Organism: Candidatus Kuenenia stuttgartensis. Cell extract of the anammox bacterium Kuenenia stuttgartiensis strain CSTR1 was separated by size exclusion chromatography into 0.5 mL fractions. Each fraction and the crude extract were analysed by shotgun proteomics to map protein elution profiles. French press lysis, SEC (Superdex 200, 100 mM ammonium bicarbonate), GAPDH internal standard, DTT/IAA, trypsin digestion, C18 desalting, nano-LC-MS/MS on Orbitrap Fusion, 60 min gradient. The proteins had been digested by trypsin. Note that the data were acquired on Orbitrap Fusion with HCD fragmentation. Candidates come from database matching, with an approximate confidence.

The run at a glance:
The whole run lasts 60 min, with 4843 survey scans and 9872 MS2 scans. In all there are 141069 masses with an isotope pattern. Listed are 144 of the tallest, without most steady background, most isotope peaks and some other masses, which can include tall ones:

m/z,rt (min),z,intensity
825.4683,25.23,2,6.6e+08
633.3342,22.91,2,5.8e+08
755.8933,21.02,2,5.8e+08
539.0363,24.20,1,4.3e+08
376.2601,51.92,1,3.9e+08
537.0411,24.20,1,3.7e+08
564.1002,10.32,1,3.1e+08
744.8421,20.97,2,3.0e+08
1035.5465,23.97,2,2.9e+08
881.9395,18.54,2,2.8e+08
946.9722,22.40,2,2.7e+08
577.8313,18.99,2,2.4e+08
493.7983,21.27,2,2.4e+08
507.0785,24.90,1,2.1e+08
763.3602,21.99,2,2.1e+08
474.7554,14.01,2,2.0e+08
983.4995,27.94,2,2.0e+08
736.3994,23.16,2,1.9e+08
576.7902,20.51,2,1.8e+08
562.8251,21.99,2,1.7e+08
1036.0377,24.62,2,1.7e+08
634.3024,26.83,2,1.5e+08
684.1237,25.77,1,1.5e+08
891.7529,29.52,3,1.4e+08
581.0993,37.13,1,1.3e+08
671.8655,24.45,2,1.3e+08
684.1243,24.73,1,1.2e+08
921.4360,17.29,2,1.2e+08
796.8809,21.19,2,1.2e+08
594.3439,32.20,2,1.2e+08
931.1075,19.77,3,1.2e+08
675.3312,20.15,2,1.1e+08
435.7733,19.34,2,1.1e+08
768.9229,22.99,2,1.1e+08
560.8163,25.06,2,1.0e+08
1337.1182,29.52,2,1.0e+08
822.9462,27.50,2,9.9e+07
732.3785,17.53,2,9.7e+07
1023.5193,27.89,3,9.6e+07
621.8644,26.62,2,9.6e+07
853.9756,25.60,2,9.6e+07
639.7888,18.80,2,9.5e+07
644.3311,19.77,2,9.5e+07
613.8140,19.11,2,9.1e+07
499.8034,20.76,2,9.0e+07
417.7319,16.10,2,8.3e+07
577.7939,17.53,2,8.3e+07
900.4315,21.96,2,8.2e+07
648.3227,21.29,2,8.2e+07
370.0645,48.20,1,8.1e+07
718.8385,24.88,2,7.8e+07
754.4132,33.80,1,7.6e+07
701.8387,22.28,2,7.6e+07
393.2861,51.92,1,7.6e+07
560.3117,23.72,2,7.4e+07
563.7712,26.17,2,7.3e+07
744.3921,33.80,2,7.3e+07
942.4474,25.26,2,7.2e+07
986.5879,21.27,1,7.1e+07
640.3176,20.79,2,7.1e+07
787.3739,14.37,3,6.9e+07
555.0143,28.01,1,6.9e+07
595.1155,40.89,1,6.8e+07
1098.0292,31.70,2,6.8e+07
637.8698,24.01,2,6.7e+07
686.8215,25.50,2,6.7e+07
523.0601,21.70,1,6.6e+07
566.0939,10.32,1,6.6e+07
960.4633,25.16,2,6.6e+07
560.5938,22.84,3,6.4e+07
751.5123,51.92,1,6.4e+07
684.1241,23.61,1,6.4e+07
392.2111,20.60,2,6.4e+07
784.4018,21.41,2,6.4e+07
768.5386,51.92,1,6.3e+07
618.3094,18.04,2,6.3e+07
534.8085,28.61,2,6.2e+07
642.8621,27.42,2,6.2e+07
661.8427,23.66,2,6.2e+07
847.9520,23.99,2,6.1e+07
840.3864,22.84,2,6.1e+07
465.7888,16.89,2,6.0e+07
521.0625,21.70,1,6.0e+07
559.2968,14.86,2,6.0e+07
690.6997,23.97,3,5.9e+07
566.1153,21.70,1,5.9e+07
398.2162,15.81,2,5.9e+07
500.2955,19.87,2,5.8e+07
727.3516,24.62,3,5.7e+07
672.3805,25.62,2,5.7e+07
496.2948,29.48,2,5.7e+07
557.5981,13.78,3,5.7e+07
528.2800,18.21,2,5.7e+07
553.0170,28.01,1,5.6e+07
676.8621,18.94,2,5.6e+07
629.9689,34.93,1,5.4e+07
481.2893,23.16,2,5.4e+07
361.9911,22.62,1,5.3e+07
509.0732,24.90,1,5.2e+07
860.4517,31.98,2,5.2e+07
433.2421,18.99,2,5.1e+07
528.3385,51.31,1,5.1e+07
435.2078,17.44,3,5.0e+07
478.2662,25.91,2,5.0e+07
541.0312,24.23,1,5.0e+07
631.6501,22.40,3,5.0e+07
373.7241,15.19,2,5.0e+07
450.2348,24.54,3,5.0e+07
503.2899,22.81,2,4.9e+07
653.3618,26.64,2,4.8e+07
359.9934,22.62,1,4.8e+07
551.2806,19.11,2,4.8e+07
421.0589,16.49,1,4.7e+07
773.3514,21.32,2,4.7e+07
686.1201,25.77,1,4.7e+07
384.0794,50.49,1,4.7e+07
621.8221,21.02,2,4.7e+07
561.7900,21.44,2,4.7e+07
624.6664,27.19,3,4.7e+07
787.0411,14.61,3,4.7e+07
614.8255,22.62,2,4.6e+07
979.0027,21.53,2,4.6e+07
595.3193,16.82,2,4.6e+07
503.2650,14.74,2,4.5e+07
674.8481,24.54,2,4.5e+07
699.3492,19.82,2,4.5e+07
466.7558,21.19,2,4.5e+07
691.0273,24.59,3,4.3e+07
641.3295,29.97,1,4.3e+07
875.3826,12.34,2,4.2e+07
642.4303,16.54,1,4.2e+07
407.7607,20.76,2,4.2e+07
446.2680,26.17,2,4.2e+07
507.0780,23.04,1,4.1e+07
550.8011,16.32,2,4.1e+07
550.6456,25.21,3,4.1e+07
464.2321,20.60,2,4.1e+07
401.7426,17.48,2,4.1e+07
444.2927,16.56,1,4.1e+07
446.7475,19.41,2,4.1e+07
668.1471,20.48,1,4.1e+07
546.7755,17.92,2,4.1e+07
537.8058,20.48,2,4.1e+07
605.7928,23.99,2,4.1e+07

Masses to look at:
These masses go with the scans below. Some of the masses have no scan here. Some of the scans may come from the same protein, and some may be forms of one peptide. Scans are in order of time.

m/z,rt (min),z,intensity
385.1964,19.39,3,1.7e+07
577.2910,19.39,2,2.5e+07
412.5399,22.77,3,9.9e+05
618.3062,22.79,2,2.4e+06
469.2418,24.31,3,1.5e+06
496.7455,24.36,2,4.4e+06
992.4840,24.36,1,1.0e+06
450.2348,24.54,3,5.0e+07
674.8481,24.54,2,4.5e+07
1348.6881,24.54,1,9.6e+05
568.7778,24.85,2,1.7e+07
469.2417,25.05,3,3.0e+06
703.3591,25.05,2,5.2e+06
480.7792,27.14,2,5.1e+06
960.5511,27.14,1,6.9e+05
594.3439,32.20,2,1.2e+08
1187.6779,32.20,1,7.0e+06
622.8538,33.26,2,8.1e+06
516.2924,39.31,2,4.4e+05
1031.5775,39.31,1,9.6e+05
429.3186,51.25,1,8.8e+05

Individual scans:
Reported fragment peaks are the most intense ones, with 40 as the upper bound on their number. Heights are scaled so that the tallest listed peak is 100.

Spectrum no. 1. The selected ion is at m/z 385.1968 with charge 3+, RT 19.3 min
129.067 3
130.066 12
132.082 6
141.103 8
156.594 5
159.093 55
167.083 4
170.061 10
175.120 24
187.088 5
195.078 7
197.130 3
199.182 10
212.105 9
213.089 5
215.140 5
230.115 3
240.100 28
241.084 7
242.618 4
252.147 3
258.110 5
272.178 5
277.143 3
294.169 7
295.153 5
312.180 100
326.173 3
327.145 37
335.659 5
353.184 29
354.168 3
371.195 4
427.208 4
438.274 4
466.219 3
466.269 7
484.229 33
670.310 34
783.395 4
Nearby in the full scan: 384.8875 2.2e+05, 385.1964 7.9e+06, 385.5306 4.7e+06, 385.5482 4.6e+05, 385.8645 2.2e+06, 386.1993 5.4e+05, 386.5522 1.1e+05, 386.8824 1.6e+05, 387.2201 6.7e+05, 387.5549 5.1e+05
Assignments: 156.594 -> y2++; 159.093 -> Imm-W; 175.120 -> y1+; 230.115 -> a2+; 240.100 -> b2-H2O+; 241.084 -> b2-NH3+; 242.618 -> y4++; 258.110 -> b2+; 294.169 -> y2-H2O+; 295.153 -> y2-NH3+; 312.180 -> y2+; 327.145 -> y5-NH3++; 335.659 -> y5++; 353.184 -> b3-H2O+; 354.168 -> b3-NH3+; 371.195 -> b3+; 427.208 -> y3+; 466.219 -> y4-H2O+; 466.269 -> b4-H2O+; 484.229 -> y4+; 670.310 -> y5+; 783.395 -> y6+
Suggested sequence: QEIIWGDHR
Estimated confidence: very strong
Other candidates: none in contention
Source protein: Cation-specific pore-forming outer membrane protein (OMP) (KsCSTR_06200, A0A6G7GL03, Kuenenia stuttgartiensis)

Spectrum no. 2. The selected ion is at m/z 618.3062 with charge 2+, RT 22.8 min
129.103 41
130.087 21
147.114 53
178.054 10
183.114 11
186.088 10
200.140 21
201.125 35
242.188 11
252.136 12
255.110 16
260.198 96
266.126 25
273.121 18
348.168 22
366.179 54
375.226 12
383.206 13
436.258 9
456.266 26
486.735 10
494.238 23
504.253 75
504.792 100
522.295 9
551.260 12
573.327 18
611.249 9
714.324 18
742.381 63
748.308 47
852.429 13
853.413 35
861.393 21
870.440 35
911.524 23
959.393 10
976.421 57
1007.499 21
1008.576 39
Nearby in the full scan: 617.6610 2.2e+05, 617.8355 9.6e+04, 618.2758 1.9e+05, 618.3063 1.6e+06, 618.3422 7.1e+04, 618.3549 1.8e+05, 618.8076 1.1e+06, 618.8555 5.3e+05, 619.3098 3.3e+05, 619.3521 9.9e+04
Assignments: 129.103 -> y1-H2O+; 130.087 -> y1-NH3+; 147.114 -> y1+; 186.088 -> internal QG; 201.125 -> a2+; 242.188 -> y2-H2O+; 260.198 -> y2+; 266.126 -> internal HQ; 348.168 -> b3-H2O+; 366.179 -> b3+; 375.226 -> y3+; 494.238 -> b4+; 504.253 -> y8++; 522.295 -> y4+; 551.260 -> b5+; 714.324 -> b6+; 742.381 -> y6+; 852.429 -> y7-H2O+; 853.413 -> y7-NH3+; 861.393 -> b7+; 870.440 -> y7+; 959.393 -> b8-NH3+; 976.421 -> b8+; 1007.499 -> y8+
Suggested sequence: DIHQGYFDLK
Estimated confidence: very strong
Other candidates: none in contention
Source protein: Cation-specific pore-forming outer membrane protein (OMP) (KsCSTR_06200, A0A6G7GL03, Kuenenia stuttgartiensis)

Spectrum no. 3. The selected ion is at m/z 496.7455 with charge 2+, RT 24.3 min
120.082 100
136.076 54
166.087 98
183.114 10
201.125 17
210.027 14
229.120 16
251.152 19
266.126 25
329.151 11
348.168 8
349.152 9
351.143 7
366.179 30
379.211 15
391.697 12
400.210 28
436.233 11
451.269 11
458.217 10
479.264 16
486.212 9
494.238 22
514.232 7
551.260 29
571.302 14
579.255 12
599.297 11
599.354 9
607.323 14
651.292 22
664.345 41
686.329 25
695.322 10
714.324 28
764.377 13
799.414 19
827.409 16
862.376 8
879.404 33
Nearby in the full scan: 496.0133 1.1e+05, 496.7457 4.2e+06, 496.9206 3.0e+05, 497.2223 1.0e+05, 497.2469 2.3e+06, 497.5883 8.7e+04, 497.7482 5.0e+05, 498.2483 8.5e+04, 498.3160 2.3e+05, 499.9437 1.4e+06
Assignments: 120.082 -> Imm-F; 136.076 -> Imm-Y; 166.087 -> y1+; 201.125 -> a2+; 229.120 -> b2+; 251.152 -> internal IH; 266.126 -> internal HQ; 329.151 -> y2+; 349.152 -> internal QGY; 366.179 -> internal DIH; 379.211 -> internal IHQ; 436.233 -> internal IHQG; 451.269 -> a4+; 479.264 -> b4+; 486.212 -> internal HQGY; 494.238 -> internal DIHQ; 514.232 -> y4+; 607.323 -> b5+; 651.292 -> y5+; 664.345 -> b6+; 764.377 -> y6+; 799.414 -> a7+; 827.409 -> b7+; 862.376 -> y7-NH3+; 879.404 -> y7+
Suggested sequence: IDIHQGYF
Estimated confidence: very strong
Other candidates: none in contention
Source protein: Cation-specific pore-forming outer membrane protein (OMP) (KsCSTR_06200, A0A6G7GL03, Kuenenia stuttgartiensis)

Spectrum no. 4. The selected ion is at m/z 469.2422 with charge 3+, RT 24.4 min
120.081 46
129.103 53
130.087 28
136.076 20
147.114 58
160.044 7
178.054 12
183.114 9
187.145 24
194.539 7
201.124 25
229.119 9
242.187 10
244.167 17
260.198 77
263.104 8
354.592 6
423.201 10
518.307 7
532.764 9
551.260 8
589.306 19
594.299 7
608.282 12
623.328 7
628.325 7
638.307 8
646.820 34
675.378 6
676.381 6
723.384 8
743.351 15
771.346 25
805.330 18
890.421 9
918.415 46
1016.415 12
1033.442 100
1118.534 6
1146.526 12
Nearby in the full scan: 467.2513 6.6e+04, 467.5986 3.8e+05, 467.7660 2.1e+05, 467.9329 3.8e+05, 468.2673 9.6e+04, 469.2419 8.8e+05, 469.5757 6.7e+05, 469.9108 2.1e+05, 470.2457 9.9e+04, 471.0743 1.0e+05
Compared with scan 2, the neutral mass is about 170.11 Da heavier. Recurring here: that scan's y1+ and y2+. Shifted by that mass, divided by the ion's charge: scan 2's b8+ to 1146.526 (b9+ here), y8++ to 589.306 (y9++ here).
Assignments: 120.081 -> Imm-F; 129.103 -> y1-H2O+; 130.087 -> y1-NH3+; 136.076 -> Imm-Y; 147.114 -> y1+; 201.124 -> a2+; 229.119 -> b2+; 242.187 -> y2-H2O+; 260.198 -> y2+; 263.104 -> internal FD; 423.201 -> internal DIH(+57.02); 532.764 -> y8++; 551.260 -> internal DIH(+57.02)Q; 589.306 -> y9++; 638.307 -> y10-NH3++; 646.820 -> y10++; 1118.534 -> a9+; 1146.526 -> b9+
Suggested sequence: IDIH(+57.02)QGYFDLK
Estimated confidence: weak
Other candidates: IDIHQGYFD(+57.02)LK (very weak)
The site of the modification is ambiguous.
Source protein: Cation-specific pore-forming outer membrane protein (OMP) (KsCSTR_06200, A0A6G7GL03, Kuenenia stuttgartiensis), if the peptide is right

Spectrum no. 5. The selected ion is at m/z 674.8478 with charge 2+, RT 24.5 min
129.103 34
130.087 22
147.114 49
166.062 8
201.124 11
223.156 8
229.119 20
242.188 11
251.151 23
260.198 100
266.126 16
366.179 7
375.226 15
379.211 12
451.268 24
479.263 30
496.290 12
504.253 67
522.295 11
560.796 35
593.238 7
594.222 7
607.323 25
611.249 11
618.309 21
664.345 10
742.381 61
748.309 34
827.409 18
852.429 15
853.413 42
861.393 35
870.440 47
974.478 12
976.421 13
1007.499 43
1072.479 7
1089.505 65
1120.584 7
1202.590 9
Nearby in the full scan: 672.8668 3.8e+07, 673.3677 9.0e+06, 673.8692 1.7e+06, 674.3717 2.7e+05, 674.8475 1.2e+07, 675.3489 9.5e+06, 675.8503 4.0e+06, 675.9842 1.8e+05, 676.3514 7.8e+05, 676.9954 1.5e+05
Against scan 2, the neutral mass is about 113.08 Da heavier. Shared peaks include scan 2's y1+, y2+, y3+, y4+, y6+, y7+, y8+ and y8++. Shifted by that mass: scan 2's b3+ to 479.263 (b4+ here), b4+ to 607.323 (b5+ here), b5+ to 664.345 (b6+ here), b6+ to 827.409 (b7+ here), b7+ to 974.478 (b8+ here).
Assignments: 129.103 -> y1-H2O+; 130.087 -> y1-NH3+; 147.114 -> y1+; 201.124 -> a2+; 223.156 -> internal IH-CO; 229.119 -> b2+; 242.188 -> y2-H2O+; 251.151 -> internal IH; 260.198 -> y2+; 266.126 -> internal HQ; 366.179 -> internal DIH; 375.226 -> y3+; 379.211 -> internal IHQ; 451.268 -> a4+; 479.263 -> b4+; 504.253 -> y8++; 522.295 -> y4+; 560.796 -> y9++; 607.323 -> b5+; 618.309 -> y10++; 664.345 -> b6+; 742.381 -> y6+; 827.409 -> b7+; 852.429 -> y7-H2O+; 853.413 -> y7-NH3+; 870.440 -> y7+; 974.478 -> b8+; 1007.499 -> y8+; 1072.479 -> b9-NH3+; 1089.505 -> b9+; 1120.584 -> y9+; 1202.590 -> b10+
Suggested sequence: IDIHQGYFDLK
Estimated confidence: very strong
Other candidates: none in contention
Source protein: Cation-specific pore-forming outer membrane protein (OMP) (KsCSTR_06200, A0A6G7GL03, Kuenenia stuttgartiensis)

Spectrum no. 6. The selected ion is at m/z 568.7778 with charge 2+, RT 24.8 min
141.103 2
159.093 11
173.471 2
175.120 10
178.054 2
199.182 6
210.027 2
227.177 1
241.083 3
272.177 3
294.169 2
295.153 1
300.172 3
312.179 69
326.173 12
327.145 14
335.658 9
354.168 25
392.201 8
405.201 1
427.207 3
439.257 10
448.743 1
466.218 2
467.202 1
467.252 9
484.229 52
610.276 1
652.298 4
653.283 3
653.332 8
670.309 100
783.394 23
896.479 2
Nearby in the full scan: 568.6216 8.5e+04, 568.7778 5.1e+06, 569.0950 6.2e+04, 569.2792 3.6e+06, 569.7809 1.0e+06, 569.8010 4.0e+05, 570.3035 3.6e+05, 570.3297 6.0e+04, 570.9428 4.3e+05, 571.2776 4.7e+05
Compared with scan 1, the neutral mass is about 17.03 Da lighter. Shared peaks include that scan's y1+, y2+, y3+, y4+, y5+, y5++ and y6+. Moved by the same mass: that scan's b2+ to 241.083, b3+ to 354.168.
Assignments: 159.093 -> Imm-W; 175.120 -> y1+; 199.182 -> internal II-CO; 227.177 -> internal II; 241.083 -> b2+; 272.177 -> internal IW-CO; 294.169 -> y2-H2O+; 295.153 -> y2-NH3+; 300.172 -> internal IW; 312.179 -> y2+; 326.173 -> a3+; 327.145 -> y5-NH3++; 335.658 -> y5++; 354.168 -> b3+; 392.201 -> y6++; 427.207 -> y3+; 439.257 -> a4+; 448.743 -> y7++; 466.218 -> y4-H2O+; 467.202 -> y4-NH3+; 467.252 -> b4+; 484.229 -> y4+; 652.298 -> y5-H2O+; 653.283 -> y5-NH3+; 653.332 -> b5+; 670.309 -> y5+; 783.394 -> y6+; 896.479 -> y7+
Suggested sequence: (-17.03)-QEIIWGDHR
Estimated confidence: very strong
Other candidates: none in contention
Source protein: Cation-specific pore-forming outer membrane protein (OMP) (KsCSTR_06200, A0A6G7GL03, Kuenenia stuttgartiensis)

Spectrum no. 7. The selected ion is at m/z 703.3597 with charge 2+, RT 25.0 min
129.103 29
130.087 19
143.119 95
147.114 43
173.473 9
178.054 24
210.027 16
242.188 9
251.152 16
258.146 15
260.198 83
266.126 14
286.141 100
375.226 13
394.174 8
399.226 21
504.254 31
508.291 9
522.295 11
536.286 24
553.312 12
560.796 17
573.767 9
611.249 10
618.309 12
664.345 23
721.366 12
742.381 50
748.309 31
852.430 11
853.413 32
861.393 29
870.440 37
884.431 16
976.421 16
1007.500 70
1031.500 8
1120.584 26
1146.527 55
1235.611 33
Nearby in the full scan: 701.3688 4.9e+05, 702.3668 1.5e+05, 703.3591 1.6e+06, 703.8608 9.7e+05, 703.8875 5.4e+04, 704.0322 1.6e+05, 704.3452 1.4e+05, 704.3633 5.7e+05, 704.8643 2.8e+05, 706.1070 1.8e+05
Against scan 5, the neutral mass is about 57.02 Da heavier. Shared peaks include that scan's y4+, y6+, y7+, y8+, y8++, y9+, y9++ and y10++. Moved by the same mass: scan 5's b2+ to 286.141, b4+ to 536.286, b5+ to 664.345, b6+ to 721.366, b7+ to 884.431.
Assignments: 129.103 -> y1-H2O+; 130.087 -> y1-NH3+; 143.119 -> a1+; 147.114 -> y1+; 242.188 -> y2-H2O+; 251.152 -> internal IH; 258.146 -> a2+; 260.198 -> y2+; 266.126 -> internal HQ; 286.141 -> b2+; 375.226 -> y3+; 399.226 -> b3+; 504.254 -> y8++; 508.291 -> a4+; 522.295 -> y4+; 536.286 -> b4+; 560.796 -> y9++; 573.767 -> b9++; 618.309 -> y10++; 664.345 -> b5+; 721.366 -> b6+; 742.381 -> y6+; 852.430 -> y7-H2O+; 853.413 -> y7-NH3+; 870.440 -> y7+; 884.431 -> b7+; 1007.500 -> y8+; 1031.500 -> b8+; 1120.584 -> y9+; 1146.527 -> b9+; 1235.611 -> y10+
Suggested sequence: (+57.02)-IDIHQGYFDLK
Estimated confidence: strong
Other candidates: none in contention
Source protein: Cation-specific pore-forming outer membrane protein (OMP) (KsCSTR_06200, A0A6G7GL03, Kuenenia stuttgartiensis)

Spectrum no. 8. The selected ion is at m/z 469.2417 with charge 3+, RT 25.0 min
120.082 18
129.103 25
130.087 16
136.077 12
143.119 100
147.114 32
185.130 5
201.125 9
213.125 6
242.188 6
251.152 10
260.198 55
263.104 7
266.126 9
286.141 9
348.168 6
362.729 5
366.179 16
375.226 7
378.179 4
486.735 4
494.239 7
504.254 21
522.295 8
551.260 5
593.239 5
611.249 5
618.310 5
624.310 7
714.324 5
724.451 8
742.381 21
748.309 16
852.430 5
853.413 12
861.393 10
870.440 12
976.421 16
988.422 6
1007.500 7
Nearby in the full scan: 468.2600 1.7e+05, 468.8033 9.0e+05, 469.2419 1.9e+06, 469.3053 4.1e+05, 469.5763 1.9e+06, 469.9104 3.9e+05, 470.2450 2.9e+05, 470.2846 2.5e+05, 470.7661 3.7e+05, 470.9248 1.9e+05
The same neutral mass as scan 7, in a different charge state and at about the same time. The peaks in common include that scan's y2+, y3+, y4+, y6+, y7+, y8+, y8++ and y10++.
Assignments: 120.082 -> Imm-F; 129.103 -> y1-H2O+; 130.087 -> y1-NH3+; 136.077 -> Imm-Y; 143.119 -> a1+; 147.114 -> y1+; 242.188 -> y2-H2O+; 251.152 -> internal IH; 260.198 -> y2+; 263.104 -> internal FD; 266.126 -> internal HQ; 286.141 -> b2+; 366.179 -> internal DIH; 375.226 -> y3+; 494.239 -> internal DIHQ; 504.254 -> y8++; 522.295 -> y4+; 618.310 -> y10++; 742.381 -> y6+; 852.430 -> y7-H2O+; 853.413 -> y7-NH3+; 870.440 -> y7+; 1007.500 -> y8+
Suggested sequence: (+57.02)-IDIHQGYFDLK
Estimated confidence: strong
Other candidates: none in contention
Source protein: Cation-specific pore-forming outer membrane protein (OMP) (KsCSTR_06200, A0A6G7GL03, Kuenenia stuttgartiensis)

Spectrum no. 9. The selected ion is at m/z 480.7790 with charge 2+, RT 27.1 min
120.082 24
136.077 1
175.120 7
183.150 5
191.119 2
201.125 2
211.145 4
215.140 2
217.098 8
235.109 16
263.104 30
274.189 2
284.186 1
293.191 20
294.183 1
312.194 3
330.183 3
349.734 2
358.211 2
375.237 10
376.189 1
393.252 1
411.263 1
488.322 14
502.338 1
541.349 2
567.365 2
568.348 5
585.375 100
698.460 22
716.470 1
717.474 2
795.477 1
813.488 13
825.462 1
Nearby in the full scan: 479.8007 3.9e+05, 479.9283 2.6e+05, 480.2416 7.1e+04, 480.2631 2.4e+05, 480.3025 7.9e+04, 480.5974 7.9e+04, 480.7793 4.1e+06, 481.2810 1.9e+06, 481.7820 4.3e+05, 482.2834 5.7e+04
Assignments: 120.082 -> Imm-F; 175.120 -> y1+; 183.150 -> internal LP-CO; 201.125 -> internal TV; 211.145 -> internal LP; 215.140 -> internal LT; 235.109 -> a2+; 263.104 -> b2+; 274.189 -> y2+; 284.186 -> y5-H2O++; 293.191 -> y5++; 294.183 -> internal PLT-H2O; 312.194 -> internal PLT; 349.734 -> y6++; 358.211 -> y3-NH3+; 375.237 -> y3+; 376.189 -> b3+; 411.263 -> internal PLTV; 488.322 -> y4+; 567.365 -> y5-H2O+; 568.348 -> y5-NH3+; 585.375 -> y5+; 698.460 -> y6+; 795.477 -> y7-H2O+; 813.488 -> y7+
Suggested sequence: FDLPLTVR
Estimated confidence: very strong
Other candidates: none in contention
Source protein: Cation-specific pore-forming outer membrane protein (OMP) (KsCSTR_06200, A0A6G7GL03, Kuenenia stuttgartiensis)

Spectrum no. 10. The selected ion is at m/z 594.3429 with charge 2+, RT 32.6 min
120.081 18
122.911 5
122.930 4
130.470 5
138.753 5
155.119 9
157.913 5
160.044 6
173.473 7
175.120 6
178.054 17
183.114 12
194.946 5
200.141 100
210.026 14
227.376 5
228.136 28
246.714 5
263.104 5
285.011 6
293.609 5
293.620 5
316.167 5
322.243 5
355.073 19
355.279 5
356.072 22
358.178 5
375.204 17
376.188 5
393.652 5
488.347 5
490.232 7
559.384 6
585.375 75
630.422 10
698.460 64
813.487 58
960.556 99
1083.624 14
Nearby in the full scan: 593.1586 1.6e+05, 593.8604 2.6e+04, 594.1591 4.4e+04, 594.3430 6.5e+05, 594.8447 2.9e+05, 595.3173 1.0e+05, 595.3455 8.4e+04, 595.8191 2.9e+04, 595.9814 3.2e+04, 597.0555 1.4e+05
Against scan 9, this peptide measures about 227.13 Da heavier. Shared peaks include scan 9's y1+, y5+, y6+ and y7+. Moved by the same mass: scan 9's b2+ to 490.232 (b4+ here).
Assignments: 120.081 -> Imm-F; 175.120 -> y1+; 200.141 -> a2+; 228.136 -> b2+; 263.104 -> internal FD; 358.178 -> b3-NH3+; 375.204 -> b3+; 376.188 -> internal LFD; 490.232 -> b4+; 585.375 -> y5+; 698.460 -> y6+; 813.487 -> y7+; 960.556 -> y8+
Suggested sequence: NLFDLPLTVR
Estimated confidence: very strong
Other candidates: none in contention
Source protein: Cation-specific pore-forming outer membrane protein (OMP) (KsCSTR_06200, A0A6G7GL03, Kuenenia stuttgartiensis)

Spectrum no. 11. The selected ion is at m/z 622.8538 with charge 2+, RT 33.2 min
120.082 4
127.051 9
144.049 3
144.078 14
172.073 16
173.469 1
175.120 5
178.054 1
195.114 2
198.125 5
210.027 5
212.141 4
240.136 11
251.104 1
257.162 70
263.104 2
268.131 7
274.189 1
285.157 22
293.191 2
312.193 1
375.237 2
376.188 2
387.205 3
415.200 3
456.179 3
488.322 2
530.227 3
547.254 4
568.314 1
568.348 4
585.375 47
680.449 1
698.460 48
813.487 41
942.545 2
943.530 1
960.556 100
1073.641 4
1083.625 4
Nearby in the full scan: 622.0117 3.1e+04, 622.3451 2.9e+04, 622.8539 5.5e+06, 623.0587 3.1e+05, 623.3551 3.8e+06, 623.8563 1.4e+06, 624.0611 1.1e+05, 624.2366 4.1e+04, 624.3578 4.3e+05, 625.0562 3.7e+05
Compared with scan 10, this peptide measures about 57.02 Da heavier. Shared peaks include scan 10's y1+, y5+, y6+, y7+ and y8+. Moved by the same mass: scan 10's b2+ to 285.157, b4+ to 547.254.
Assignments: 120.082 -> Imm-F; 144.078 -> a1+; 172.073 -> b1+; 175.120 -> y1+; 257.162 -> a2+; 263.104 -> internal FD; 268.131 -> b2-NH3+; 274.189 -> y2+; 285.157 -> b2+; 293.191 -> y5++; 312.193 -> internal PLT; 375.237 -> y3+; 376.188 -> internal LFD; 415.200 -> b3-NH3+; 488.322 -> y4+; 530.227 -> b4-NH3+; 547.254 -> b4+; 568.348 -> y5-NH3+; 585.375 -> y5+; 680.449 -> y6-H2O+; 698.460 -> y6+; 813.487 -> y7+; 942.545 -> y8-H2O+; 943.530 -> y8-NH3+; 960.556 -> y8+; 1073.641 -> y9+
Suggested sequence: (+57.02)-NLFDLPLTVR
Estimated confidence: moderate
Other candidates: none in contention
Source protein: Cation-specific pore-forming outer membrane protein (OMP) (KsCSTR_06200, A0A6G7GL03, Kuenenia stuttgartiensis), if the peptide is right

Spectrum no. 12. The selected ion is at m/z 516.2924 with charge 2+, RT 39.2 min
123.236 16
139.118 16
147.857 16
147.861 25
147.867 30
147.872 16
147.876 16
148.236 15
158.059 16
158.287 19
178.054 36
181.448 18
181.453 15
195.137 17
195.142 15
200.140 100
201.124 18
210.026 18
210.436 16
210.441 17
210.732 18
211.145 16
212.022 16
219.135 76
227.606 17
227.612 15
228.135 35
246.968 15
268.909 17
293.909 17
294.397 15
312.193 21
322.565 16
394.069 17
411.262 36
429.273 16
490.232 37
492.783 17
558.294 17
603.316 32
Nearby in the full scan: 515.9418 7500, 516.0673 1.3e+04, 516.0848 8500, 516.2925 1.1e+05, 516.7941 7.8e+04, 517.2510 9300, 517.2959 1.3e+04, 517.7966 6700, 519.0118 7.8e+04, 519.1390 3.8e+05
Compared with scan 10, this peptide measures about 156.10 Da lighter. Shared peaks include that scan's b2+ and b4+. Moved by the same mass: scan 10's y5+ to 429.273 (y4+ here).
Assignments: 200.140 -> a2+; 201.124 -> y2-H2O+; 219.135 -> y2+; 228.135 -> b2+; 312.193 -> internal PLT; 411.262 -> y4-H2O+; 429.273 -> y4+; 490.232 -> b4+; 603.316 -> b5+
Suggested sequence: NLFDLPLTV
Estimated confidence: strong
Other candidates: none in contention
Source protein: Cation-specific pore-forming outer membrane protein (OMP) (KsCSTR_06200, A0A6G7GL03, Kuenenia stuttgartiensis)

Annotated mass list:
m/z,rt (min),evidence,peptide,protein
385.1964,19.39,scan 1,QEIIWGDHR,Cation-specific pore-forming outer membrane protein (OMP) (A0A6G7GL03)
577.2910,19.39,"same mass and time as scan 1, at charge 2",QEIIWGDHR,Cation-specific pore-forming outer membrane protein (OMP) (A0A6G7GL03)
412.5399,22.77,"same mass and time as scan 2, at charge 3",DIHQGYFDLK,Cation-specific pore-forming outer membrane protein (OMP) (A0A6G7GL03)
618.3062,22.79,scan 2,DIHQGYFDLK,Cation-specific pore-forming outer membrane protein (OMP) (A0A6G7GL03)
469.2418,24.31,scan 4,IDIH(+57.02)QGYFDLK (uncertain),"Cation-specific pore-forming outer membrane protein (OMP) (A0A6G7GL03), if the peptide is right"
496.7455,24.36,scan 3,IDIHQGYF,Cation-specific pore-forming outer membrane protein (OMP) (A0A6G7GL03)
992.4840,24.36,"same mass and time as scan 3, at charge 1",IDIHQGYF,Cation-specific pore-forming outer membrane protein (OMP) (A0A6G7GL03)
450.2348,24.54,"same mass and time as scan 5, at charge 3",IDIHQGYFDLK,Cation-specific pore-forming outer membrane protein (OMP) (A0A6G7GL03)
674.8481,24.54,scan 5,IDIHQGYFDLK,Cation-specific pore-forming outer membrane protein (OMP) (A0A6G7GL03)
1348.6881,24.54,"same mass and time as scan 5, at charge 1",IDIHQGYFDLK,Cation-specific pore-forming outer membrane protein (OMP) (A0A6G7GL03)
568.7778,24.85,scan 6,(-17.03)-QEIIWGDHR,Cation-specific pore-forming outer membrane protein (OMP) (A0A6G7GL03)
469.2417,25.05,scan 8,(+57.02)-IDIHQGYFDLK,Cation-specific pore-forming outer membrane protein (OMP) (A0A6G7GL03)
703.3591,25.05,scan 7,(+57.02)-IDIHQGYFDLK,Cation-specific pore-forming outer membrane protein (OMP) (A0A6G7GL03)
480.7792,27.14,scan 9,FDLPLTVR,Cation-specific pore-forming outer membrane protein (OMP) (A0A6G7GL03)
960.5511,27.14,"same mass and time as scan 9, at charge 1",FDLPLTVR,Cation-specific pore-forming outer membrane protein (OMP) (A0A6G7GL03)
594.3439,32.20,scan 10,NLFDLPLTVR,Cation-specific pore-forming outer membrane protein (OMP) (A0A6G7GL03)
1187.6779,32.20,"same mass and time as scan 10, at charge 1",NLFDLPLTVR,Cation-specific pore-forming outer membrane protein (OMP) (A0A6G7GL03)
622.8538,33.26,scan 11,(+57.02)-NLFDLPLTVR (uncertain),"Cation-specific pore-forming outer membrane protein (OMP) (A0A6G7GL03), if the peptide is right"
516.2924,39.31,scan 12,NLFDLPLTV,Cation-specific pore-forming outer membrane protein (OMP) (A0A6G7GL03)
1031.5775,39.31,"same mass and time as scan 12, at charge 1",NLFDLPLTV,Cation-specific pore-forming outer membrane protein (OMP) (A0A6G7GL03)
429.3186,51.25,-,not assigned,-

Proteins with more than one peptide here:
- Scans 1, 2, 3, 5, 6, 7, 8, 9, 10 and 12: 7 peptides of Cation-specific pore-forming outer membrane protein (OMP) (KsCSTR_06200, A0A6G7GL03, Kuenenia stuttgartiensis). These scans cover residues 216-236 and 240-248 of its 556 residues. Scans 4 and 11 may belong here too.